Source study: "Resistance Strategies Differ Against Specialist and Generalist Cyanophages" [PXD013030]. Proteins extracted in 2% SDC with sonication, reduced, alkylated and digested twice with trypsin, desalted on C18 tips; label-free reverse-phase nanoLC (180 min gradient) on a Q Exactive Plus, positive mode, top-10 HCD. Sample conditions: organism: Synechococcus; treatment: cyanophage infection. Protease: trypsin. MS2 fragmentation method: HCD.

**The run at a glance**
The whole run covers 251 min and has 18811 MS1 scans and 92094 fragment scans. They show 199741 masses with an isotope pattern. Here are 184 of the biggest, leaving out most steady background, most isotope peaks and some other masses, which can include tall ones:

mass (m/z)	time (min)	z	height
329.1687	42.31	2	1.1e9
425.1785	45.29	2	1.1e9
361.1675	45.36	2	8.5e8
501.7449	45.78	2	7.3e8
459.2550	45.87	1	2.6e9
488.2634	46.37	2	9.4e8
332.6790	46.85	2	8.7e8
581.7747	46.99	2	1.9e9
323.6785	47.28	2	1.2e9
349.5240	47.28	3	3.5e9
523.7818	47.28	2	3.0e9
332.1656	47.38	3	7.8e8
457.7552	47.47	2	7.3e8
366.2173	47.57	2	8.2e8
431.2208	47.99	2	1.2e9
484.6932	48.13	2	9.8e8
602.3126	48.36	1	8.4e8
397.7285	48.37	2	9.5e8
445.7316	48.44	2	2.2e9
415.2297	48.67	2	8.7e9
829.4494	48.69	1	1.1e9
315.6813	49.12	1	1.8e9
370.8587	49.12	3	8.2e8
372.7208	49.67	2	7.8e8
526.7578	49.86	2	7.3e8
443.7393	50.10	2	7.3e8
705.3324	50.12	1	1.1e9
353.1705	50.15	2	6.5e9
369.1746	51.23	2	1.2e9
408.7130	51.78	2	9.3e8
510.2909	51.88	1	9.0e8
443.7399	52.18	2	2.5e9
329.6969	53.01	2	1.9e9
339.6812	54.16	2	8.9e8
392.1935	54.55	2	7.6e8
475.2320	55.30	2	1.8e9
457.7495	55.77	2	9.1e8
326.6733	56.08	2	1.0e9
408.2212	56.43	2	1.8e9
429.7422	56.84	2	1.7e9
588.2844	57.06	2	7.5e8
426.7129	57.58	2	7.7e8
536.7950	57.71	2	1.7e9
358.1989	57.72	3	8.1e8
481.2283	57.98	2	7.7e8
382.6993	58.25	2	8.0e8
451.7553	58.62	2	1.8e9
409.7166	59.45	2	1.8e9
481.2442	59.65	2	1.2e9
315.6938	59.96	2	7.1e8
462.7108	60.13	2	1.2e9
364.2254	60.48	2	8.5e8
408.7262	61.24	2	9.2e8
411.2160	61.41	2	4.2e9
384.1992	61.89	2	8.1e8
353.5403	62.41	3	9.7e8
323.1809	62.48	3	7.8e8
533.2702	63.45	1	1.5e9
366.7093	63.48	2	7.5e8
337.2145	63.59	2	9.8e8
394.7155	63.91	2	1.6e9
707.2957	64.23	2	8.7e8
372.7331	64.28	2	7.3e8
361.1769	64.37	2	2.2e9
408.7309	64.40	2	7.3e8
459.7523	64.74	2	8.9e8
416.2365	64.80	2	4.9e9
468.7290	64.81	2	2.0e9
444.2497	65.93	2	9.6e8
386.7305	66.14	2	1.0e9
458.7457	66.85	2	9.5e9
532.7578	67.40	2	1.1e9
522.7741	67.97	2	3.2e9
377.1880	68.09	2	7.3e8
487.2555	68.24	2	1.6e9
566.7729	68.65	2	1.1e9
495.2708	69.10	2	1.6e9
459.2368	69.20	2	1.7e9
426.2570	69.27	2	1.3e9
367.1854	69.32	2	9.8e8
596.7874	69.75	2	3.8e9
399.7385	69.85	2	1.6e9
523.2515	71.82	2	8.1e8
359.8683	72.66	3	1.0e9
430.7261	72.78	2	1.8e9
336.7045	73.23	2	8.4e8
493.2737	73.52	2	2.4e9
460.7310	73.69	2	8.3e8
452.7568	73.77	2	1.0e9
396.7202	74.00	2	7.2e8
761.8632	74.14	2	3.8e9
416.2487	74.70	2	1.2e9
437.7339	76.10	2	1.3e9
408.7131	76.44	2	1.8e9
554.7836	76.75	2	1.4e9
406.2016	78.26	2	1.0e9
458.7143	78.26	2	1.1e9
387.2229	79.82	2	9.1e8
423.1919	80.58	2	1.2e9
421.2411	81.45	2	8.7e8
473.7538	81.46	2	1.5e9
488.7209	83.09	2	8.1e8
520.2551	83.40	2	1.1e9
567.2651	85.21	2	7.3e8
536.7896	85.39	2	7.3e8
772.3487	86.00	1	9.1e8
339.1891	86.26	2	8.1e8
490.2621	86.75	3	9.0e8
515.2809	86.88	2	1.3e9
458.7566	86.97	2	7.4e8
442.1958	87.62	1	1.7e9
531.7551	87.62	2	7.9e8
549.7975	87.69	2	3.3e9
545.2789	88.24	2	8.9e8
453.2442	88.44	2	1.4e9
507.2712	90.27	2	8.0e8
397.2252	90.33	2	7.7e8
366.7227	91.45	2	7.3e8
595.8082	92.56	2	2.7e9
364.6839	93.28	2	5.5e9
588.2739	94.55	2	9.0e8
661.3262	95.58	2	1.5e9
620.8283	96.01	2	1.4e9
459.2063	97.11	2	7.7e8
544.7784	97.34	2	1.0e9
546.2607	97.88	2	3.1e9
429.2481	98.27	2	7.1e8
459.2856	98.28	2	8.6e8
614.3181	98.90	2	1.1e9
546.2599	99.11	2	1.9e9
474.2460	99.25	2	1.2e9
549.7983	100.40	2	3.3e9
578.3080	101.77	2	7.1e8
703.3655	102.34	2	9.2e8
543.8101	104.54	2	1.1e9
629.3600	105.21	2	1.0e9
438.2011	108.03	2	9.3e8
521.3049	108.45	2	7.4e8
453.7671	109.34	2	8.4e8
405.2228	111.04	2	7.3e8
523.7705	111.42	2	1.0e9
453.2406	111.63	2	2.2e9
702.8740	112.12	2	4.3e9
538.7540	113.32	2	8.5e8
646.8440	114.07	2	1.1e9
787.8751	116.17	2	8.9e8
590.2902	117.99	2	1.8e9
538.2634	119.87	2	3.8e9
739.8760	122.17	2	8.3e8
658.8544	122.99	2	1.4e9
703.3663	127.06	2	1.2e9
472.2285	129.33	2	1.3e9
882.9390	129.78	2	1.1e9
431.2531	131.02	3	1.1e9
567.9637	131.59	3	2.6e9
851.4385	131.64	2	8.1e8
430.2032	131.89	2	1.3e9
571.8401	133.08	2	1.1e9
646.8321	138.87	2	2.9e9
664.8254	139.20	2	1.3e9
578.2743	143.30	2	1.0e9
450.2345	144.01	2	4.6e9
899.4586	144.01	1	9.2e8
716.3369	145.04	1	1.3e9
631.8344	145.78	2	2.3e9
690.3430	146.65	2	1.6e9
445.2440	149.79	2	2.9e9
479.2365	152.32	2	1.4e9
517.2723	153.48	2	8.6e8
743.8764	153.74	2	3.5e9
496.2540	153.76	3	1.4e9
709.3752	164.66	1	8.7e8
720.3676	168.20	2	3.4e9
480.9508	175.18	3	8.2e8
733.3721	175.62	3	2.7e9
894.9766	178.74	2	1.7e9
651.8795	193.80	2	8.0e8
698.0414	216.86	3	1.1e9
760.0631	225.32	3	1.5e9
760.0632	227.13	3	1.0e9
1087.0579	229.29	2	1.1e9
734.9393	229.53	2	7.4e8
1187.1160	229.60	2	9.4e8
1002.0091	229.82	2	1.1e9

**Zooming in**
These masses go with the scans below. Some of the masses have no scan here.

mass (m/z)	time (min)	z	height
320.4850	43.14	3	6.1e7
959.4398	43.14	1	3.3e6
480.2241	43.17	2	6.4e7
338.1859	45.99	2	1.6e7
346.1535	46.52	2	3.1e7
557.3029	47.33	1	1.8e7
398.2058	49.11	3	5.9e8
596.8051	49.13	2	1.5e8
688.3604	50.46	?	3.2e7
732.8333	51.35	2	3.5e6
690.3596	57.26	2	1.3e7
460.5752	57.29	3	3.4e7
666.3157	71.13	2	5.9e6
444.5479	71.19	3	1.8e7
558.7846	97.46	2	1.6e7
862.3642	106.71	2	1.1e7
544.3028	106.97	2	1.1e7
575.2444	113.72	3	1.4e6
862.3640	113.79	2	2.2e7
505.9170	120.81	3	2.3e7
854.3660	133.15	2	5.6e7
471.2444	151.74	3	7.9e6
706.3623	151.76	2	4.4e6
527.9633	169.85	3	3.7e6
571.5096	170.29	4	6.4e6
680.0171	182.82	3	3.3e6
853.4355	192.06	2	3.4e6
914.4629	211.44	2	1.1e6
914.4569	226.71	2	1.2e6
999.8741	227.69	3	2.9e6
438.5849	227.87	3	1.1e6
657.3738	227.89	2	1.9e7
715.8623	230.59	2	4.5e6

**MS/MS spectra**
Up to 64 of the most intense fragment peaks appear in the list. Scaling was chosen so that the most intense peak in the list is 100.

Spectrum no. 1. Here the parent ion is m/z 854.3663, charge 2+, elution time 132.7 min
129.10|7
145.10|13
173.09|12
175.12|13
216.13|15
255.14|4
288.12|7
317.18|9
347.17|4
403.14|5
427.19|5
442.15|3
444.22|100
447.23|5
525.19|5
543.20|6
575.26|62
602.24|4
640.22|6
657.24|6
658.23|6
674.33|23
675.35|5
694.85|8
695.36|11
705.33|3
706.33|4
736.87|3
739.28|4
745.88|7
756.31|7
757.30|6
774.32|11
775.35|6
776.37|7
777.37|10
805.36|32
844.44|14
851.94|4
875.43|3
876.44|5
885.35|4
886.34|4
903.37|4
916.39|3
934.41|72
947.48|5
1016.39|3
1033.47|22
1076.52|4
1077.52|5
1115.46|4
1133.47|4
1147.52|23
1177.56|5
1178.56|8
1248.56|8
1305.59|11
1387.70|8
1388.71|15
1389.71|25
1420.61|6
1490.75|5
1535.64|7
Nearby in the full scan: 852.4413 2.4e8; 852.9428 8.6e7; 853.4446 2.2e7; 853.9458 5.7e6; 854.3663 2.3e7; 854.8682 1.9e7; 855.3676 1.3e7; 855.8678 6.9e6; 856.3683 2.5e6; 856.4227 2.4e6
Candidate sequences: {"TADDGTNVEMVMPGDR": "99%"}
Peak identities: y1 175.12; y3 347.17; y4 444.22; y5 575.26; y6 674.33; y7 805.36; y8 934.41; y9 1033.47; y10 1147.52; y11 1248.56; y12 1305.59; y13 1420.61; y14 1535.64; b2 173.09; b3 288.12; b4 403.14; b8 774.32; b9 903.37; b11 1133.47; y4-17 427.19; y8-18 916.39; b5-18 442.15; b6-18 543.20; b7-18 657.24; b7-17 658.23; b8-18 756.31; b8-17 757.30; b9-18 885.35; b9-17 886.34; b10-18 1016.39; b11-18 1115.46; a2 145.10

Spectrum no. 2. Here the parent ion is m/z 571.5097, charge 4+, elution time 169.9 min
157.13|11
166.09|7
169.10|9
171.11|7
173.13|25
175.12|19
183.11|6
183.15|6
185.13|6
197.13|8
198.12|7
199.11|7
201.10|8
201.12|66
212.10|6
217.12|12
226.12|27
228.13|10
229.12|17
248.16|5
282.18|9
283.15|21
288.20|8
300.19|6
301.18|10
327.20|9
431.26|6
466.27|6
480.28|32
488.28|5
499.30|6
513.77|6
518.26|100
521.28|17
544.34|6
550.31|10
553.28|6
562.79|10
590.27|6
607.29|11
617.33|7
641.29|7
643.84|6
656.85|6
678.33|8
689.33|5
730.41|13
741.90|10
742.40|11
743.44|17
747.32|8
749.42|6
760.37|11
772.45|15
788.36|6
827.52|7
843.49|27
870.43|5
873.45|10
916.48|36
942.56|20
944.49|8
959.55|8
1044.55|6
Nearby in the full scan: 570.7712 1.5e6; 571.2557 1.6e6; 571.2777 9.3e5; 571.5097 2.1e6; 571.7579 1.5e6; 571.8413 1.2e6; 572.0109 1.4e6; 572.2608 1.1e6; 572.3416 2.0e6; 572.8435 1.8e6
Candidate sequences: no peptide assigned

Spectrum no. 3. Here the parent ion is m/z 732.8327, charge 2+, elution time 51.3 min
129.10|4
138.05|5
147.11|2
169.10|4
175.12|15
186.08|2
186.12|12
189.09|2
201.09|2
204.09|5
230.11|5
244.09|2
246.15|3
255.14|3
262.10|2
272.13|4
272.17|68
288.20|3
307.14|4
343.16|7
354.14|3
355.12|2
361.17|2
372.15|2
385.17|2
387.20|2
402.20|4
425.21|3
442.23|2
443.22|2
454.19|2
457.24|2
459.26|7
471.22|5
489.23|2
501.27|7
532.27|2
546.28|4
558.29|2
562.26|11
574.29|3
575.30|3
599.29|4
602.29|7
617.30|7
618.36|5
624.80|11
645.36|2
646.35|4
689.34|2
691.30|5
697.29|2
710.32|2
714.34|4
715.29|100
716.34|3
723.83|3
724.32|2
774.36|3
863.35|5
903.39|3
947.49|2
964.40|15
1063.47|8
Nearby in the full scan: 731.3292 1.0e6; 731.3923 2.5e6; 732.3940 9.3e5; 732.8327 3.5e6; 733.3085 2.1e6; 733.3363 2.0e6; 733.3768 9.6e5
Candidate sequences: {"SEK[Carbamidomethyl]VTGDEPGTC[Carbamidomethyl]K": "65%", "[Carbamidomethyl]-SEKVTGDEPGTC[Carbamidomethyl]K": "5%", "anything else": "30%"}
The site of the modification is ambiguous.
Peak identities (first sequence): y1 147.11; y2 307.14; y5 562.26; y6 691.30; y8 863.35; y9 964.40; y10 1063.47; y11^2 624.80; b3 402.20; b4 501.27; b7 774.36; b8 903.39; y1-18 129.10; b3-17 385.17; a2 189.09; p-17^2 724.32

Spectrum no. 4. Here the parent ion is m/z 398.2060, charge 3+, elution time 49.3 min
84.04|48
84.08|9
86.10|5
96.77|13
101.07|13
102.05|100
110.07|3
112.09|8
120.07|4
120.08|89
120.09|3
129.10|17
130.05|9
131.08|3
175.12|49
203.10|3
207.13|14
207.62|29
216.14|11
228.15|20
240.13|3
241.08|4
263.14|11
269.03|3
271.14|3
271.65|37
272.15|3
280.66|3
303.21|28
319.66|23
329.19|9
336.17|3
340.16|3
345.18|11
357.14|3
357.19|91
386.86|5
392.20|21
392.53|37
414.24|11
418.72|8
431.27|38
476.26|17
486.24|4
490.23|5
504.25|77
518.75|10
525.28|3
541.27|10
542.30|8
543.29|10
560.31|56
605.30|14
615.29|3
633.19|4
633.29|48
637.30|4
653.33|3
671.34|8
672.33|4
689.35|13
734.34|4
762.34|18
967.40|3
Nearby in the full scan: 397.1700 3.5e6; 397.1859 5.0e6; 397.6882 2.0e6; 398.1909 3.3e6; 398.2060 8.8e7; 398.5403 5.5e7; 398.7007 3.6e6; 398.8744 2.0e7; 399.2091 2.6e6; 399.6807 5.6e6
Candidate sequences: {"RAEFEEQKR": "99%"}
Peak identities: y1 175.12; y2 303.21; y3 431.27; y3^2 216.14; y4 560.31; y4^2 280.66; y5 689.35; y5^2 345.18; y6^2 418.72; y8^2 518.75; b2 228.15; b3 357.19; b4 504.25; b5 633.29; b6 762.34; y3-17 414.24; y3-17^2 207.62; y4-18 542.30; y4-18^2 271.65; y5-18 671.34; y5-17 672.33; y5-18^2 336.17; b3-17 340.16; b4-18 486.24; b5-18 615.29; a3 329.19; a4 476.26; a5 605.30; a6 734.34; p-18^3 392.20; p-17^3 392.53; imm(E-18) 84.04; imm(K-17) 84.08; imm(Q) 101.07; imm(E) 102.05; imm(R-17) 112.09; imm(F) 120.08

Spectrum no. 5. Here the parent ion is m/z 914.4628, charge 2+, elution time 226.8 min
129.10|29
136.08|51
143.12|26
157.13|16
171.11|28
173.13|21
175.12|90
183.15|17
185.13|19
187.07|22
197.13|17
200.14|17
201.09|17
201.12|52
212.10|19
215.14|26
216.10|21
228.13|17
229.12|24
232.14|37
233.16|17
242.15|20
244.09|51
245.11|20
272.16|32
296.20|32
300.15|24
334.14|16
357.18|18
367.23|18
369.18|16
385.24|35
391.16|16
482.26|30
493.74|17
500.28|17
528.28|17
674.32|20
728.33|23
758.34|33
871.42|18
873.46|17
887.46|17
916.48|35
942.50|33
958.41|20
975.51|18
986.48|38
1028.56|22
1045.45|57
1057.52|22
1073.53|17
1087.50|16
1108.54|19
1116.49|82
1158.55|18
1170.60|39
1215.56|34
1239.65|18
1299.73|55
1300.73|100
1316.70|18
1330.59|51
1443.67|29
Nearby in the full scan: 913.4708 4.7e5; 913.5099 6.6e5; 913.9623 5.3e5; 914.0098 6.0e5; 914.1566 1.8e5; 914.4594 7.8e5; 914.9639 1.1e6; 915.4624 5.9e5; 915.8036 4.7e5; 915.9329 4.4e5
Candidate sequences: {"ISLALDVASTEFYADGR": "99%"}
Peak identities: y1 175.12; y2 232.14; y6 728.33; y8 958.41; y9 1045.45; y10 1116.49; y11 1215.56; y12 1330.59; y13 1443.67; b2 201.12; b4 385.24; b3-18 296.20; b4-18 367.23; a2 173.13; int. ADG 244.09; int. SLA 272.16; int. ALD 300.15; imm(Y) 136.08

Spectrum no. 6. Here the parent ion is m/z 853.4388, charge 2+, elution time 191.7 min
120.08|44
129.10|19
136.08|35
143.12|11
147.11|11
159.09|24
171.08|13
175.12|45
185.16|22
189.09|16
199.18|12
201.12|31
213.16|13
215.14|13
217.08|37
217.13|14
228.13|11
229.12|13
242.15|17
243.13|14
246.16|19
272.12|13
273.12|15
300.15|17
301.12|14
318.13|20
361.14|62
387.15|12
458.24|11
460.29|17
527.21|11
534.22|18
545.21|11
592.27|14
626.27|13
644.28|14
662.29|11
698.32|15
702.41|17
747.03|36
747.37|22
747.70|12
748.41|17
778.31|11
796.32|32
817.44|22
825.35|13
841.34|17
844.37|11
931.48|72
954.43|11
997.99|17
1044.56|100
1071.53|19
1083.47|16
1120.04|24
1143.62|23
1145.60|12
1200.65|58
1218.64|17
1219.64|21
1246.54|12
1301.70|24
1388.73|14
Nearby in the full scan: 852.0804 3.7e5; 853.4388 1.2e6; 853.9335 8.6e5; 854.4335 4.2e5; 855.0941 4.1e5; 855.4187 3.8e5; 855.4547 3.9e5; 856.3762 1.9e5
Candidate sequences: {"SETSTGVINDLETIAR": "90%"}
Peak identities: y1 175.12; y2 246.16; y4 460.29; y6 702.41; y7 817.44; y8 931.48; y9 1044.56; y10 1143.62; y11 1200.65; y12 1301.70; y13 1388.73; b2 217.08; b3 318.13; b7 662.29; b4-18 387.15; b6-18 545.21; b7-18 644.28; a2 189.09

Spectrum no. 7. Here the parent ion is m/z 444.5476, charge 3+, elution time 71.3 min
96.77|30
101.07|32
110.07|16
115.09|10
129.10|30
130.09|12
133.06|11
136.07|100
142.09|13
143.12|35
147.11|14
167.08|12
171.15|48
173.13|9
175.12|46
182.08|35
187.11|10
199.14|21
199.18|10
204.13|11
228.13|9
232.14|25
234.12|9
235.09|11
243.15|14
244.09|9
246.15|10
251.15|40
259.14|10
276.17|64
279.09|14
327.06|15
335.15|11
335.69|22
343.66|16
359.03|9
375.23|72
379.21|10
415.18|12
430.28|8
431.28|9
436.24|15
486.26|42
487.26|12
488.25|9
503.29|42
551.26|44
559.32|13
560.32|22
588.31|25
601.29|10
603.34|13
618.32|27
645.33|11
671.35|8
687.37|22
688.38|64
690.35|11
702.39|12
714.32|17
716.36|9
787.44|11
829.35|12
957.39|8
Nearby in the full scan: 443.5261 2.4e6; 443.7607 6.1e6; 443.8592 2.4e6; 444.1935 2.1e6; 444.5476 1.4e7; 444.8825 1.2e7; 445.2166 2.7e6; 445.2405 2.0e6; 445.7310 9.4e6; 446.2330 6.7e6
Candidate sequences: {"LHQGDYDQVTR": "99%"}
Peak identities: y1 175.12; y2 276.17; y3 375.23; y4 503.29; y5 618.32; b2 251.15; b3 379.21; b5 551.26; b6 714.32; b7 829.35; b7^2 415.18; b8 957.39; y2-17 259.14; y4-17 486.26; y4-18^2 243.15; y5-17 601.29; int. QV 228.13; int. DQ 244.09; int. DY 279.09; imm(Q) 101.07; imm(H) 110.07; imm(Y) 136.07

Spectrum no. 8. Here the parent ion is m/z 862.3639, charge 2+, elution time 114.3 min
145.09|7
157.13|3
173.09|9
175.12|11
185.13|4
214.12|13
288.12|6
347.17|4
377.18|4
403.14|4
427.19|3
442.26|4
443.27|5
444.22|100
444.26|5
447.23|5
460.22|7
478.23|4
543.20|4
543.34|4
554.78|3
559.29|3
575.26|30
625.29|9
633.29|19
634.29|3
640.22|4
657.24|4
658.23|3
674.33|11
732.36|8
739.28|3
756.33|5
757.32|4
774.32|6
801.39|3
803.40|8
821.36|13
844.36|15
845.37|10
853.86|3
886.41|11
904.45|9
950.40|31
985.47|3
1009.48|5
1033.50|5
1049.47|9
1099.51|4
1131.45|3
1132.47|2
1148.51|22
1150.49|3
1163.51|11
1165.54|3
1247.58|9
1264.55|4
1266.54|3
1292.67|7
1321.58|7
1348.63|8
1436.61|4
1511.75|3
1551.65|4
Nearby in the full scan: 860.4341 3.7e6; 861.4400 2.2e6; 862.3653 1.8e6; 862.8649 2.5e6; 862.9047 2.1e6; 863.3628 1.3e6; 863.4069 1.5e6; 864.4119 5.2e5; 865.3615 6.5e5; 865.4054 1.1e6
Against scan 1, the neutral mass is about 16.00 Da heavier. Shared peaks include that scan's b3, b4, b8, y1, y3, y4, y5 and y6. Moved by the same mass: that scan's y7 to 821.36, y8 to 950.40, y9 to 1049.47, y10 to 1163.51, y11 to 1264.55.
Candidate sequences: {"TADDGTNVEM[Oxidation]VMPGDR": "99%"}
Peak identities: y1 175.12; y3 347.17; y4 444.22; y5 575.26; y6 674.33; y7 821.36; y8 950.40; y9 1049.47; y10 1163.51; y11 1264.55; y12 1321.58; y13 1436.61; y14 1551.65; b2 173.09; b3 288.12; b4 403.14; b8 774.32; y4-17 427.19; y8-64 886.41; y9-64 985.47; y10-64 1099.51; b6-18 543.20; b7-18 657.24; b7-17 658.23; b11-18 1131.45; int. NV 214.12

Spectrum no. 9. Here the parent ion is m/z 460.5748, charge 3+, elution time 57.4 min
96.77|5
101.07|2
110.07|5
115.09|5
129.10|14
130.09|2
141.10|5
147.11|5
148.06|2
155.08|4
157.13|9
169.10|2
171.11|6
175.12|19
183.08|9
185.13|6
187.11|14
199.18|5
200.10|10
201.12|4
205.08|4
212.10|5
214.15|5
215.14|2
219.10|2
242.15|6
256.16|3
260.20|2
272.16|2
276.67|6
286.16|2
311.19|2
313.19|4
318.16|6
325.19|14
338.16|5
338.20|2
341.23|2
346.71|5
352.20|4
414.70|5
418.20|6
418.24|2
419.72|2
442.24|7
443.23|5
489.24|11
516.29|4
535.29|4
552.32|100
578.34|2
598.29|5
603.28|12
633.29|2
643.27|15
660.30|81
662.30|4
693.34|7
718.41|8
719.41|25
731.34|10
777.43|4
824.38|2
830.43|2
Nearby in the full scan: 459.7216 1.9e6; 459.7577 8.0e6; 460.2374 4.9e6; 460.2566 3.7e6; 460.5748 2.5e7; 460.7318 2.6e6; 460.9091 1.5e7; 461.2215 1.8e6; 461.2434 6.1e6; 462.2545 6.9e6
Candidate sequences: {"ALRPNPAGNANER": "99%"}
Peak identities: y1 175.12; y3 418.20; y4 489.24; y5 603.28; y6 660.30; y7 731.34; y8^2 414.70; y11^2 598.29; b2 185.13; b3 341.23; b5 552.32; b5^2 276.67; b6^2 325.19; b8 777.43; y6-17 643.27; b5-17 535.29; b7-17^2 352.20; a2 157.13; int. PA-28 141.10; int. PA 169.10; int. PN 212.10

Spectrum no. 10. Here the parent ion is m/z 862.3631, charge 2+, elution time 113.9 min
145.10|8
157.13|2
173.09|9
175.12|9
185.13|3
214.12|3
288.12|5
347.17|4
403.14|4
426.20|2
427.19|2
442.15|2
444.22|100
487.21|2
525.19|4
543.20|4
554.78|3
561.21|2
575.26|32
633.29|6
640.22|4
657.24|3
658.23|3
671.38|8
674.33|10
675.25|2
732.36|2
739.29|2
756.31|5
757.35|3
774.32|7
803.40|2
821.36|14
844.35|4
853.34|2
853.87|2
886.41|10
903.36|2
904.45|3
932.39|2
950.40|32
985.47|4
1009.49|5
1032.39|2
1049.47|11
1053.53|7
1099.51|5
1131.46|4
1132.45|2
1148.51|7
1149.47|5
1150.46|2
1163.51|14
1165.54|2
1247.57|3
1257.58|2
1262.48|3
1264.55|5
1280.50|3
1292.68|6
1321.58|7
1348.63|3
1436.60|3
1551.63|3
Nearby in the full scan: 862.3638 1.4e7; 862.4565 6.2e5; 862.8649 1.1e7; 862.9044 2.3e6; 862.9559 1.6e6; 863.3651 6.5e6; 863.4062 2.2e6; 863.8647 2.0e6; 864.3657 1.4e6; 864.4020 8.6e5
The same precursor as scan 8 and at about the same time. Shared peaks include that scan's y7, y8, y9, y10, y11, y12, y13 and y14.
Candidate sequences: {"TADDGTNVEM[Oxidation]VMPGDR": "99%"}
Peak identities: y1 175.12; y3 347.17; y4 444.22; y5 575.26; y6 674.33; y7 821.36; y8 950.40; y9 1049.47; y10 1163.51; y11 1264.55; y12 1321.58; y13 1436.60; y14 1551.63; b2 173.09; b3 288.12; b4 403.14; b6 561.21; b7 675.25; b8 774.32; b9 903.36; b11 1149.47; b12 1280.50; y4-18 426.20; y4-17 427.19; y8-64 886.41; y8-18 932.39; y9-64 985.47; y10-64 1099.51; y12-64 1257.58; b5-18 442.15; b6-18 543.20; b7-18 657.24; b7-17 658.23; b8-18 756.31; b10-18 1032.39; b11-18 1131.46; b11-17 1132.45; b12-18 1262.48; a2 145.10; int. NV 214.12

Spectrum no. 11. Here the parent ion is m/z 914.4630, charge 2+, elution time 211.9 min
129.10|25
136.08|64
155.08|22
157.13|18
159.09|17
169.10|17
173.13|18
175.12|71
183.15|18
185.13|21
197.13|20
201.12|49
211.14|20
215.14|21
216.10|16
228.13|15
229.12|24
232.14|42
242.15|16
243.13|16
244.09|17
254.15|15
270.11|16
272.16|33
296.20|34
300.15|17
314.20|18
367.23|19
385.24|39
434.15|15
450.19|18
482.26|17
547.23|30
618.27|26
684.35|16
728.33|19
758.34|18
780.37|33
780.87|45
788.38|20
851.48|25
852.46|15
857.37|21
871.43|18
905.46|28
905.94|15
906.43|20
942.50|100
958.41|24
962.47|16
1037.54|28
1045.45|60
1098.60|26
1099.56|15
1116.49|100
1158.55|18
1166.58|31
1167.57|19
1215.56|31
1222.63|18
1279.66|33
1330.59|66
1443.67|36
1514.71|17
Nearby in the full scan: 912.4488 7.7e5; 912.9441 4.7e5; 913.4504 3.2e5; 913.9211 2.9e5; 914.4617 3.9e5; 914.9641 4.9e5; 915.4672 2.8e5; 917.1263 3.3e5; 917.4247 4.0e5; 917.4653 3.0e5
The same precursor as scan 5, but 15 min earlier. Shared peaks include scan 5's y2, y6, y8, y9, y10, y11, y12 and y13.
Candidate sequences: {"ISLALDVASTEFYADGR": "99%"}
Peak identities: y1 175.12; y2 232.14; y6 728.33; y7 857.37; y8 958.41; y9 1045.45; y10 1116.49; y11 1215.56; y12 1330.59; y13 1443.67; y14 1514.71; b2 201.12; b3 314.20; b4 385.24; b3-18 296.20; b4-18 367.23; a2 173.13; p-18^2 905.46; p-17^2 905.94; int. LA-28 157.13; int. LA 185.13; int. LD 229.12; int. ADG 244.09; int. ALD 300.15; imm(Y) 136.08

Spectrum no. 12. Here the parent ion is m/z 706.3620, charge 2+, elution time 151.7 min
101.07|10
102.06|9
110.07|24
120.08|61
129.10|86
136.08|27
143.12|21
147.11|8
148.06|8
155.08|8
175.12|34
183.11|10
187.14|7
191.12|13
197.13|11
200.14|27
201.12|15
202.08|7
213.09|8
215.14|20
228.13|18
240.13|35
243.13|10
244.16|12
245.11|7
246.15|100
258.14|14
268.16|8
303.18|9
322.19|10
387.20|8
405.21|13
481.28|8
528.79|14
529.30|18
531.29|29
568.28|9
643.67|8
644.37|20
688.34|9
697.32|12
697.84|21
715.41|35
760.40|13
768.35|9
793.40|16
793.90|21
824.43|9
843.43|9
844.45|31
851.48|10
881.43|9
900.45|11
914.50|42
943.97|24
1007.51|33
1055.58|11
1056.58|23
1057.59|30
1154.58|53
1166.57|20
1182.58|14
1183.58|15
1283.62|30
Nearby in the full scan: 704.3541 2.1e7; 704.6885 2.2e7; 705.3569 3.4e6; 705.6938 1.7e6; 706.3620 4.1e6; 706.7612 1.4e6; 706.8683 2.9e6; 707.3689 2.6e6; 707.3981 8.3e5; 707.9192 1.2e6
Candidate sequences: {"KEFYEALGLDAR": "99%"}
Peak identities: y1 175.12; y2 246.15; y5 531.29; y6 644.37; y7 715.41; y8 844.45; y9 1007.51; y10 1154.58; y11 1283.62; b2 258.14; b3 405.21; b4 568.28; b5 697.32; b6 768.35; b7 881.43; b10 1166.57; b2-18 240.13; b3-18 387.20; p-17^2 697.84; imm(E) 102.06; imm(F) 120.08; imm(Y) 136.08

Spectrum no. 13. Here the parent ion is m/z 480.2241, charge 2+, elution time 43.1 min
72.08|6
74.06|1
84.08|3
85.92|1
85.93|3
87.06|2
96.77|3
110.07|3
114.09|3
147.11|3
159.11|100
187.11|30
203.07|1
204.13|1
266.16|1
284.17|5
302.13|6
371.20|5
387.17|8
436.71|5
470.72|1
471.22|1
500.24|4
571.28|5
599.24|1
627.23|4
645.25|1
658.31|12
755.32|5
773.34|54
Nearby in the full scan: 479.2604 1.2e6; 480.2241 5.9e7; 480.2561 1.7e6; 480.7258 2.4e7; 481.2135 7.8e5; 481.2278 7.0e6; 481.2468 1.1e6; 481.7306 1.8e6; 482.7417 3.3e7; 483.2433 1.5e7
Candidate sequences: {"SVDSAESHK": "99%"}
Peak identities: y1 147.11; y2 284.17; y3 371.20; y4 500.24; y5 571.28; y6 658.31; y7 773.34; y7^2 387.17; y8^2 436.71; b2 187.11; b3 302.13; y2-18 266.16; y7-18 755.32; a2 159.11; p-18^2 471.22; int. DS 203.07; imm(V) 72.08; imm(K-17) 84.08; imm(H) 110.07

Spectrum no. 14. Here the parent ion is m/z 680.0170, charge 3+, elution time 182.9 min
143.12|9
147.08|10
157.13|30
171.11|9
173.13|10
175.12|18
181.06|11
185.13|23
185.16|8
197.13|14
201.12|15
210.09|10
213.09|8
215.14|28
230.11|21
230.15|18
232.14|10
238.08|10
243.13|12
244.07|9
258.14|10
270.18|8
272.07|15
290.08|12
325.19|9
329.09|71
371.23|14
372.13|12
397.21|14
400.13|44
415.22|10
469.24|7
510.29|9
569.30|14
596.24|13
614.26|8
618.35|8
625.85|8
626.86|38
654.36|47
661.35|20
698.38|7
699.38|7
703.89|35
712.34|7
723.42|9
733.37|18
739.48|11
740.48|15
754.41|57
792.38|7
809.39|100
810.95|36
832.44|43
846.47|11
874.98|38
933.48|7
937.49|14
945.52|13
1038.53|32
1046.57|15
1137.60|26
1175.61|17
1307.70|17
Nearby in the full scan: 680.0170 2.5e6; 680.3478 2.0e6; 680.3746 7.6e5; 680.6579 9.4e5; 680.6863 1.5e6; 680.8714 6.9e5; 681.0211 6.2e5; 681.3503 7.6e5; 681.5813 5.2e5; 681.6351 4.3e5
Candidate sequences: {"EC[Carbamidomethyl]GALTVGIVTKPFGFEGR": "99%"}
Peak identities: y1 175.12; y2 232.14; y6 712.34; y7 809.39; y8 937.49; y8^2 469.24; y9 1038.53; y10 1137.60; y10^2 569.30; y11^2 625.85; y12 1307.70; y12^2 654.36; y13^2 703.89; y14^2 754.41; y15^2 810.95; y16^2 846.47; y17^2 874.98; b2 290.08; b2-18 272.07; b3-18 329.09; b4-18 400.13; b6-18 614.26; int. GI-28 143.12; int. AL-28 157.13; int. GI 171.11; int. TV-28 173.13; int. AL 185.13; int. LT-18 197.13; int. TV 201.12; int. LT 215.14; int. TK 230.15; int. TVG 258.14; int. VGI 270.18; int. LTVG 371.23

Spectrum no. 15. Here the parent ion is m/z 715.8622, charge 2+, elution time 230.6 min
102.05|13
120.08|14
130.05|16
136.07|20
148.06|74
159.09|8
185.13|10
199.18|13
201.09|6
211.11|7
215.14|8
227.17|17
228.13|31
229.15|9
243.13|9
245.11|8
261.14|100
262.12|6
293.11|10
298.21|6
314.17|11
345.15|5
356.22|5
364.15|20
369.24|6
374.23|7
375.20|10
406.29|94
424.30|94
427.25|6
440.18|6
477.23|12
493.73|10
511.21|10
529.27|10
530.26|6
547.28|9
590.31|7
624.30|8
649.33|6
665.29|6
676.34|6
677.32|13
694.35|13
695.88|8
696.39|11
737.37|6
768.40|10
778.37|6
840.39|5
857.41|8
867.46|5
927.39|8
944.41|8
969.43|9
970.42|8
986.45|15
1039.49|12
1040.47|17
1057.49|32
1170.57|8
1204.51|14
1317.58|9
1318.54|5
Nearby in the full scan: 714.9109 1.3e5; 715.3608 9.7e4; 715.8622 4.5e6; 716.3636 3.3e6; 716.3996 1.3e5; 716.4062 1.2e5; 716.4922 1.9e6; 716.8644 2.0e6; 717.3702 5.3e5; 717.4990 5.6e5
Candidate sequences: {"LNFTAFYEALLE": "98%"}
Peak identities: y1 148.06; y2 261.14; y3 374.23; y6 737.37; b2 228.13; b3 375.20; b5 547.28; b6 694.35; b7 857.41; b8 986.45; b9 1057.49; b10 1170.57; y1-18 130.05; y2-18 243.13; y3-18 356.22; y4-18 427.25; b2-17 211.11; b5-18 529.27; b5-17 530.26; b6-18 676.34; b6-17 677.32; b7-17 840.39; b8-17 969.43; b9-18 1039.49; b9-17 1040.47; int. AL 185.13; int. LL-28 199.18; int. EA 201.09; int. LL 227.17; int. NF 262.12; int. YE 293.11; int. ALL 298.21; int. EAL 314.17; int. YEA 364.15; int. FYE 440.18; int. YEAL 477.23; int. AFYE 511.21; imm(E) 102.05; imm(F) 120.08; imm(Y) 136.07

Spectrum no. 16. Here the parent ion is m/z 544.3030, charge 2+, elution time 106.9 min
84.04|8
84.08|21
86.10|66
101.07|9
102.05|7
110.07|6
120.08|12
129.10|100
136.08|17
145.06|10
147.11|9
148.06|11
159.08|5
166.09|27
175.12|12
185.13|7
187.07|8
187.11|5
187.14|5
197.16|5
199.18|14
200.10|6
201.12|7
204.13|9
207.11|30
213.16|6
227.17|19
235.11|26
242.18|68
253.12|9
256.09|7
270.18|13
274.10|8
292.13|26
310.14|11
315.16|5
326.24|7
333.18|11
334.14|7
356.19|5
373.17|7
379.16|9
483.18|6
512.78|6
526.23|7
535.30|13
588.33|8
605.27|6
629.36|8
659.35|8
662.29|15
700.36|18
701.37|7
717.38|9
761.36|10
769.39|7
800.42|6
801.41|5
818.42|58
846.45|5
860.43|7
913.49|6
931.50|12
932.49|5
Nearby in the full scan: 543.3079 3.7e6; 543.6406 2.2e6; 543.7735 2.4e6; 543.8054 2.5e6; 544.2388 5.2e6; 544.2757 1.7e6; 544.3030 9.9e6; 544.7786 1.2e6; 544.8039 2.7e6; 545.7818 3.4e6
Candidate sequences: {"[Carbamidomethyl]-VLTEAAIEGK": "70%", "anything else": "30%"}
Peak identities: y1 147.11; y2 204.13; y3 333.18; y6 588.33; y7 717.38; y8 818.42; y9 931.50; b2 270.18; y2-17 187.11; y3-18 315.16; y8-18 800.42; y9-18 913.49; a1 129.10; a2 242.18; p-18^2 535.30; int. EG-28 159.08; int. AI 185.13; int. EG 187.07; int. TEAA 373.17; imm(E-18) 84.04; imm(K-17) 84.08; imm(L/I) 86.10; imm(E) 102.05

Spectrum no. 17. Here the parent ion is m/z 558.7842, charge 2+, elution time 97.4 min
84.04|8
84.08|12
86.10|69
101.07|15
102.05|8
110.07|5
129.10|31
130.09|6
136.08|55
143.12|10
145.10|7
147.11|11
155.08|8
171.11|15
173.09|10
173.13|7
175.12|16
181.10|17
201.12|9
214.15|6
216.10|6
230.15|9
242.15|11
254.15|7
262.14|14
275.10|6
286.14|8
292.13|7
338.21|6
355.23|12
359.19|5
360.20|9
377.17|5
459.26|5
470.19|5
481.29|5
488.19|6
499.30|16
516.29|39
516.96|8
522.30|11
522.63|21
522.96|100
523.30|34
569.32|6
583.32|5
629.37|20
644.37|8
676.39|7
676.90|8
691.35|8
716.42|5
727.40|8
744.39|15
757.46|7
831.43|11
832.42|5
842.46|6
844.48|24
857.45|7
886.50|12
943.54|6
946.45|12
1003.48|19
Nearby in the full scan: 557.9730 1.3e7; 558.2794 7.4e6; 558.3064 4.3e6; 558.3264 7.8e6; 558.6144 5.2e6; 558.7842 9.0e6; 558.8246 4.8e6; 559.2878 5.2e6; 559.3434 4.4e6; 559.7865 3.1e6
Candidate sequences: {"LGDSDLGVNAR": "99%"}
Peak identities: y1 175.12; y3 360.20; y4 459.26; y5 516.29; y6 629.37; y7 744.39; y8 831.43; y9 946.45; y10 1003.48; b2 171.11; b3 286.14; b5 488.19; b5-18 470.19; a2 143.12; imm(L/I) 86.10

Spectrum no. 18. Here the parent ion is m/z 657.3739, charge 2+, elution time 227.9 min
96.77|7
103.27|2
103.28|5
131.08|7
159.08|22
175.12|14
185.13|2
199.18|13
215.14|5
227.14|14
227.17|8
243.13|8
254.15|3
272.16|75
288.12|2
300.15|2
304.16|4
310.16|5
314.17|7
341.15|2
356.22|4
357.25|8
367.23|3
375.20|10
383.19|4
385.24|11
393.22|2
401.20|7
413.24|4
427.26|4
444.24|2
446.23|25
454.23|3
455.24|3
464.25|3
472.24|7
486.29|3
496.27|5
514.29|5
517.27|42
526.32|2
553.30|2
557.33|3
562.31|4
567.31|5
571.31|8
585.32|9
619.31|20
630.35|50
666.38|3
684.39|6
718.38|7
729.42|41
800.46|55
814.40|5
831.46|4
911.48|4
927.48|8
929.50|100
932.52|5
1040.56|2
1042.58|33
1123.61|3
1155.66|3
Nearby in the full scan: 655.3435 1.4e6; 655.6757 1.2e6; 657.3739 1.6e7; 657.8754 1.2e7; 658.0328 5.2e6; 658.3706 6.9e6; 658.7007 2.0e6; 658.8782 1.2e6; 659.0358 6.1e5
Candidate sequences: {"SALIEAVLAAAER": "99%"}
Peak identities: y1 175.12; y2 304.16; y3 375.20; y4 446.23; y5 517.27; y6 630.35; y7 729.42; y8 800.46; y9 929.50; y10 1042.58; y11 1155.66; b2 159.08; b3 272.16; b4 385.24; b5 514.29; b6 585.32; b7 684.39; y9-18 911.48; b3-18 254.15; b4-18 367.23; b5-18 496.27; b6-18 567.31; b7-18 666.38; a2 131.08; a4 357.25; a5 486.29; a6 557.33; int. AL 185.13; int. LI-28 199.18; int. IE-28 215.14; int. LI 227.17; int. IE 243.13; int. EAV 300.15; int. IEA 314.17; int. LIE 356.22; int. IEAV 413.24; int. ALIE 427.26
Looks chimeric with: SGRPITDSLLTLVPEAFR (3+, m/z 658.03): y3 393.22; y5 619.31; y6 718.38; b8 814.40; y7 831.46; b9 927.48; y8 932.52; b10 1040.56

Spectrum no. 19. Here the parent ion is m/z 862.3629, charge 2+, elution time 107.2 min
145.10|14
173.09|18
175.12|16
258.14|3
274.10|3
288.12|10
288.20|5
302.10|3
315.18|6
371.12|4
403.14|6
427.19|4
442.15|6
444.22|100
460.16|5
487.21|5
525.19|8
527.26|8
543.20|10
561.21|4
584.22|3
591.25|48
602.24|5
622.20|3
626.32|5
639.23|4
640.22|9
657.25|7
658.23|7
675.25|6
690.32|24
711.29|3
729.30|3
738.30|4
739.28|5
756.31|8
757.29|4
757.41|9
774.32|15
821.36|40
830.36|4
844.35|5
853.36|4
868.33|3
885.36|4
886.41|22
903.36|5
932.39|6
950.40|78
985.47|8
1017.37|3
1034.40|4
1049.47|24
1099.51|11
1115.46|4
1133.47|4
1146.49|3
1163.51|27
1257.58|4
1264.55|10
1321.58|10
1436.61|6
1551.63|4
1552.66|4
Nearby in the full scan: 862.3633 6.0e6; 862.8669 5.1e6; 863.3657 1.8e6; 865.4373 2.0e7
Same precursor as scan 10, but 7 min earlier. A modification may sit on another residue here, which would move the fragments between the two sites. The peaks in common include scan 10's y7, y8, y9, y10, y11, y12, y13 and y14.
Candidate sequences: {"TADDGTNVEMVM[Oxidation]PGDR": "99%"}
Peak identities: y1 175.12; y4 444.22; y5 591.25; y6 690.32; y7 821.36; y8 950.40; y9 1049.47; y10 1163.51; y11 1264.55; y12 1321.58; y13 1436.61; y14 1551.63; b2 173.09; b3 288.12; b4 403.14; b5 460.16; b6 561.21; b7 675.25; b8 774.32; b9 903.36; b10 1034.40; b11 1133.47; y4-17 427.19; y5-64 527.26; y6-64 626.32; y8-64 886.41; y8-18 932.39; y9-64 985.47; y10-64 1099.51; y10-17 1146.49; y12-64 1257.58; b5-18 442.15; b6-18 543.20; b7-18 657.25; b7-17 658.23; b8-18 756.31; b8-17 757.29; b9-18 885.36; b10-17 1017.37; b11-18 1115.46; a2 145.10; p-64^2 830.36; p-18^2 853.36; int. DGT 274.10; int. ADD 302.10

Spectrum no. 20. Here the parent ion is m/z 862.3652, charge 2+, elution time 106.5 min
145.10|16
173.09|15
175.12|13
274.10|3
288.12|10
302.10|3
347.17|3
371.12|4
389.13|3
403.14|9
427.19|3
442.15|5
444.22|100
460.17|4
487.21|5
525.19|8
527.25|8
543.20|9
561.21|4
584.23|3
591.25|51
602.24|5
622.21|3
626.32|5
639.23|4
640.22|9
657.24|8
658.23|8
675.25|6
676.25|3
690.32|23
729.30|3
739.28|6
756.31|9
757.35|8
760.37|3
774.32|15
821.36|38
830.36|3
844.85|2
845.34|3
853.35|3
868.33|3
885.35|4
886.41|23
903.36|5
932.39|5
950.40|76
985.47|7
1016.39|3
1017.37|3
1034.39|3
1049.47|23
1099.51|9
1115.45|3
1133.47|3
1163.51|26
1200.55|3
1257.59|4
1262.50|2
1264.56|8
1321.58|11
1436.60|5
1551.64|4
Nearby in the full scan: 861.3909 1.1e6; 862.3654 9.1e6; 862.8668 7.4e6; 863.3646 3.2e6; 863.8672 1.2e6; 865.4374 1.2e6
The same precursor as scan 8, but 8 min earlier. A modification may sit on another residue here, which would move the fragments between the two sites. Shared peaks include scan 8's y7, y8, y9, y10, y11, y12, y13 and y14.
Candidate sequences: {"TADDGTNVEMVM[Oxidation]PGDR": "99%"}
Peak identities: y1 175.12; y3 347.17; y4 444.22; y5 591.25; y6 690.32; y7 821.36; y8 950.40; y9 1049.47; y10 1163.51; y11 1264.56; y12 1321.58; y13 1436.60; y14 1551.64; b2 173.09; b3 288.12; b4 403.14; b5 460.17; b6 561.21; b7 675.25; b8 774.32; b9 903.36; b10 1034.39; b11 1133.47; y4-17 427.19; y5-64 527.25; y6-64 626.32; y8-64 886.41; y8-18 932.39; y9-64 985.47; y10-64 1099.51; y11-64 1200.55; y12-64 1257.59; b5-18 442.15; b6-18 543.20; b7-18 657.24; b7-17 658.23; b8-18 756.31; b9-18 885.35; b10-18 1016.39; b10-17 1017.37; b11-18 1115.45; b12-18 1262.50; a2 145.10; p-64^2 830.36; p-18^2 853.35; int. DGT 274.10; int. ADD 302.10; int. DDGT 389.13

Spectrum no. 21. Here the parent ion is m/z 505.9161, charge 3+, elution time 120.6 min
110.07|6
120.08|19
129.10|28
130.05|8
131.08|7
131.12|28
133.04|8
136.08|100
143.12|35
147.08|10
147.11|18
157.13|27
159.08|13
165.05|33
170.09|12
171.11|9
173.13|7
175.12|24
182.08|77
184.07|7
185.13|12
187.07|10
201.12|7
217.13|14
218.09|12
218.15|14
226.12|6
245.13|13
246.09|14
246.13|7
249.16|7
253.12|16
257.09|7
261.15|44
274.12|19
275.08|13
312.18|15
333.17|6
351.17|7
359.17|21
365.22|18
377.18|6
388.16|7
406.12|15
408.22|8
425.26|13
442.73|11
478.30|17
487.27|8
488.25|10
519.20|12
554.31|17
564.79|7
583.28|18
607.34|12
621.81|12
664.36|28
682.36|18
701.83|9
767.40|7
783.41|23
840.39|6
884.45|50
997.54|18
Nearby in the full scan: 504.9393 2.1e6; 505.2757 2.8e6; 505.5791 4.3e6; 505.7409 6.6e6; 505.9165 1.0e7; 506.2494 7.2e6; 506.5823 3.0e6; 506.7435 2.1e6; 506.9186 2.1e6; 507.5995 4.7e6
Candidate sequences: {"LC[Carbamidomethyl]NMITTQELHR": "99%"}
Peak identities: y1 175.12; y2 312.18; y3 425.26; y5 682.36; y6 783.41; y7 884.45; y7^2 442.73; y8 997.54; y9^2 564.79; y10^2 621.81; y11^2 701.83; b2 274.12; b3 388.16; b4 519.20; y5-17^2 333.17; a2 246.13; int. NMI 359.17; int. C[Carbamidomethyl]NM 406.12; imm(H) 110.07; imm(C(cam)) 133.04

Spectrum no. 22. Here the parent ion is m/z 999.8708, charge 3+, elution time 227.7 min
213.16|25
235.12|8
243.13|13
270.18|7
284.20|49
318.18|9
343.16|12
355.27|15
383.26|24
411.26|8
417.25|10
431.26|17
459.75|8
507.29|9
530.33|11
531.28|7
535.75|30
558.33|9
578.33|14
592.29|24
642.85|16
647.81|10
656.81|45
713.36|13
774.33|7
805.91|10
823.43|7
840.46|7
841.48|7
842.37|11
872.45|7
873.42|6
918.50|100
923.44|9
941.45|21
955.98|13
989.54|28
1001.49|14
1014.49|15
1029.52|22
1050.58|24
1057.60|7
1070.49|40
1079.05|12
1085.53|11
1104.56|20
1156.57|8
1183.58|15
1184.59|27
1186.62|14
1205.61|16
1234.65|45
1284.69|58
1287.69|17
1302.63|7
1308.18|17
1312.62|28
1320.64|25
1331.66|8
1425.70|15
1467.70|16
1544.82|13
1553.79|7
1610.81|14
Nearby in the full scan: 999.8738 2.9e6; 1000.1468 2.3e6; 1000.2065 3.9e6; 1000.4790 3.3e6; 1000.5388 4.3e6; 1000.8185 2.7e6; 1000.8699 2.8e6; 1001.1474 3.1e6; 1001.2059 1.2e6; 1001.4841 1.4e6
Candidate sequences: {"IVAVFPTLVFGGSVGT[Dehydrated]ADPHPTSYLTAGLK": "25%", "IVAVFPTLVFGGSVGTAD[Dehydrated]PHPTSYLTAGLK": "10%", "anything else": "65%"}
The site of the modification is ambiguous.
Peak identities (first sequence): y10 1050.58; y12 1284.69; y12^2 642.85; y15 1553.79; y16 1610.81; y16^2 805.91; y20^2 955.98; y21^2 1029.52; y22^2 1079.05; y25^2 1234.65; y26^2 1308.18; b2 213.16; b3 284.20; b4 383.26; b5 530.33; a4 355.27; int. VAV 270.18; int. AVF 318.18; int. PTLV 411.26; int. VAVF 417.25; int. PTLVF 558.33

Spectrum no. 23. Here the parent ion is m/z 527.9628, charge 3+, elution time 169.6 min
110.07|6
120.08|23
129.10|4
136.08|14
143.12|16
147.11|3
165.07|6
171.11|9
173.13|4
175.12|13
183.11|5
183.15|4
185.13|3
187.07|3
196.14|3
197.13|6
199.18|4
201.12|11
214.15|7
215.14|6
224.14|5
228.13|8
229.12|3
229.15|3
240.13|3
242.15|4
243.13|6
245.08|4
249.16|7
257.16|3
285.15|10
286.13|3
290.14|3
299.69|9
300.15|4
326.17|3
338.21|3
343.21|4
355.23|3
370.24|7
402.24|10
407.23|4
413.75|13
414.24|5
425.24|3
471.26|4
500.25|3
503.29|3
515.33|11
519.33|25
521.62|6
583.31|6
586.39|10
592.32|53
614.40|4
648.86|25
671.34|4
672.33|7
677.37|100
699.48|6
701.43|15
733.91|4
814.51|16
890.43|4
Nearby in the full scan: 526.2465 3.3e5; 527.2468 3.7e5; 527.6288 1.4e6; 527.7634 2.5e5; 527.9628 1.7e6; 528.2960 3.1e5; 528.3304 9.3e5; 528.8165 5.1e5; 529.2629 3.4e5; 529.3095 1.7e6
Candidate sequences: {"GGLGIELDLDRVPAR picked at isotope +1": "99%"}
Peak identities: y1 175.12; y3 343.21; y5^2 299.69; y7^2 413.75; y8^2 471.26; y10^2 592.32; y11^2 648.86; y12^2 677.37; y13^2 733.91; b3 228.13; b4 285.15; y10-18^2 583.31; a4 257.16; p-18^3 521.62; int. GL-28 143.12; int. GL 171.11; int. VP 197.13; int. LD-28 201.12; int. IE-28 215.14; int. LD 229.12; int. IE 243.13; int. GIE 300.15

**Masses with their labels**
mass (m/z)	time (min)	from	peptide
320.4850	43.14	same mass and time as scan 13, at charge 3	SVDSAESHK
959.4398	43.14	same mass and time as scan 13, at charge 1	SVDSAESHK
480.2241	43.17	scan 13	SVDSAESHK
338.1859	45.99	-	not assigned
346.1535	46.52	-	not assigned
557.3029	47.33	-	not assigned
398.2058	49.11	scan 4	RAEFEEQKR
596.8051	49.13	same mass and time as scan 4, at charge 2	RAEFEEQKR
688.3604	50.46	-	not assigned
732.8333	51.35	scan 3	SEK[Carbamidomethyl]VTGDEPGTC[Carbamidomethyl]K (uncertain)
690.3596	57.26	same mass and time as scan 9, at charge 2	ALRPNPAGNANER
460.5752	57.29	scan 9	ALRPNPAGNANER
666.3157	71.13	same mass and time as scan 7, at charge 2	LHQGDYDQVTR
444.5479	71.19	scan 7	LHQGDYDQVTR
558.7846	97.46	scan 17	LGDSDLGVNAR
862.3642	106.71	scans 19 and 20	TADDGTNVEMVM[Oxidation]PGDR
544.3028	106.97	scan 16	[Carbamidomethyl]-VLTEAAIEGK (uncertain)
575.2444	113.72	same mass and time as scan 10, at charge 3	TADDGTNVEM[Oxidation]VMPGDR
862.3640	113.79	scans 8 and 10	TADDGTNVEM[Oxidation]VMPGDR
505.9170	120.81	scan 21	LC[Carbamidomethyl]NMITTQELHR
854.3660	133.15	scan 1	TADDGTNVEMVMPGDR
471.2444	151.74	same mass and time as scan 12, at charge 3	KEFYEALGLDAR
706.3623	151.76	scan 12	KEFYEALGLDAR
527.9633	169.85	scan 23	GGLGIELDLDRVPAR picked at isotope +1
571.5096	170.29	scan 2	not assigned
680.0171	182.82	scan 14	EC[Carbamidomethyl]GALTVGIVTKPFGFEGR
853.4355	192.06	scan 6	SETSTGVINDLETIAR
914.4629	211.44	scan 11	ISLALDVASTEFYADGR
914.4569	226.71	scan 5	ISLALDVASTEFYADGR
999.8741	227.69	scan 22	IVAVFPTLVFGGSVGT[Dehydrated]ADPHPTSYLTAGLK (only a guess)
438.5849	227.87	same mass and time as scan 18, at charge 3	SALIEAVLAAAER
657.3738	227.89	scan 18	SALIEAVLAAAER
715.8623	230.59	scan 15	LNFTAFYEALLE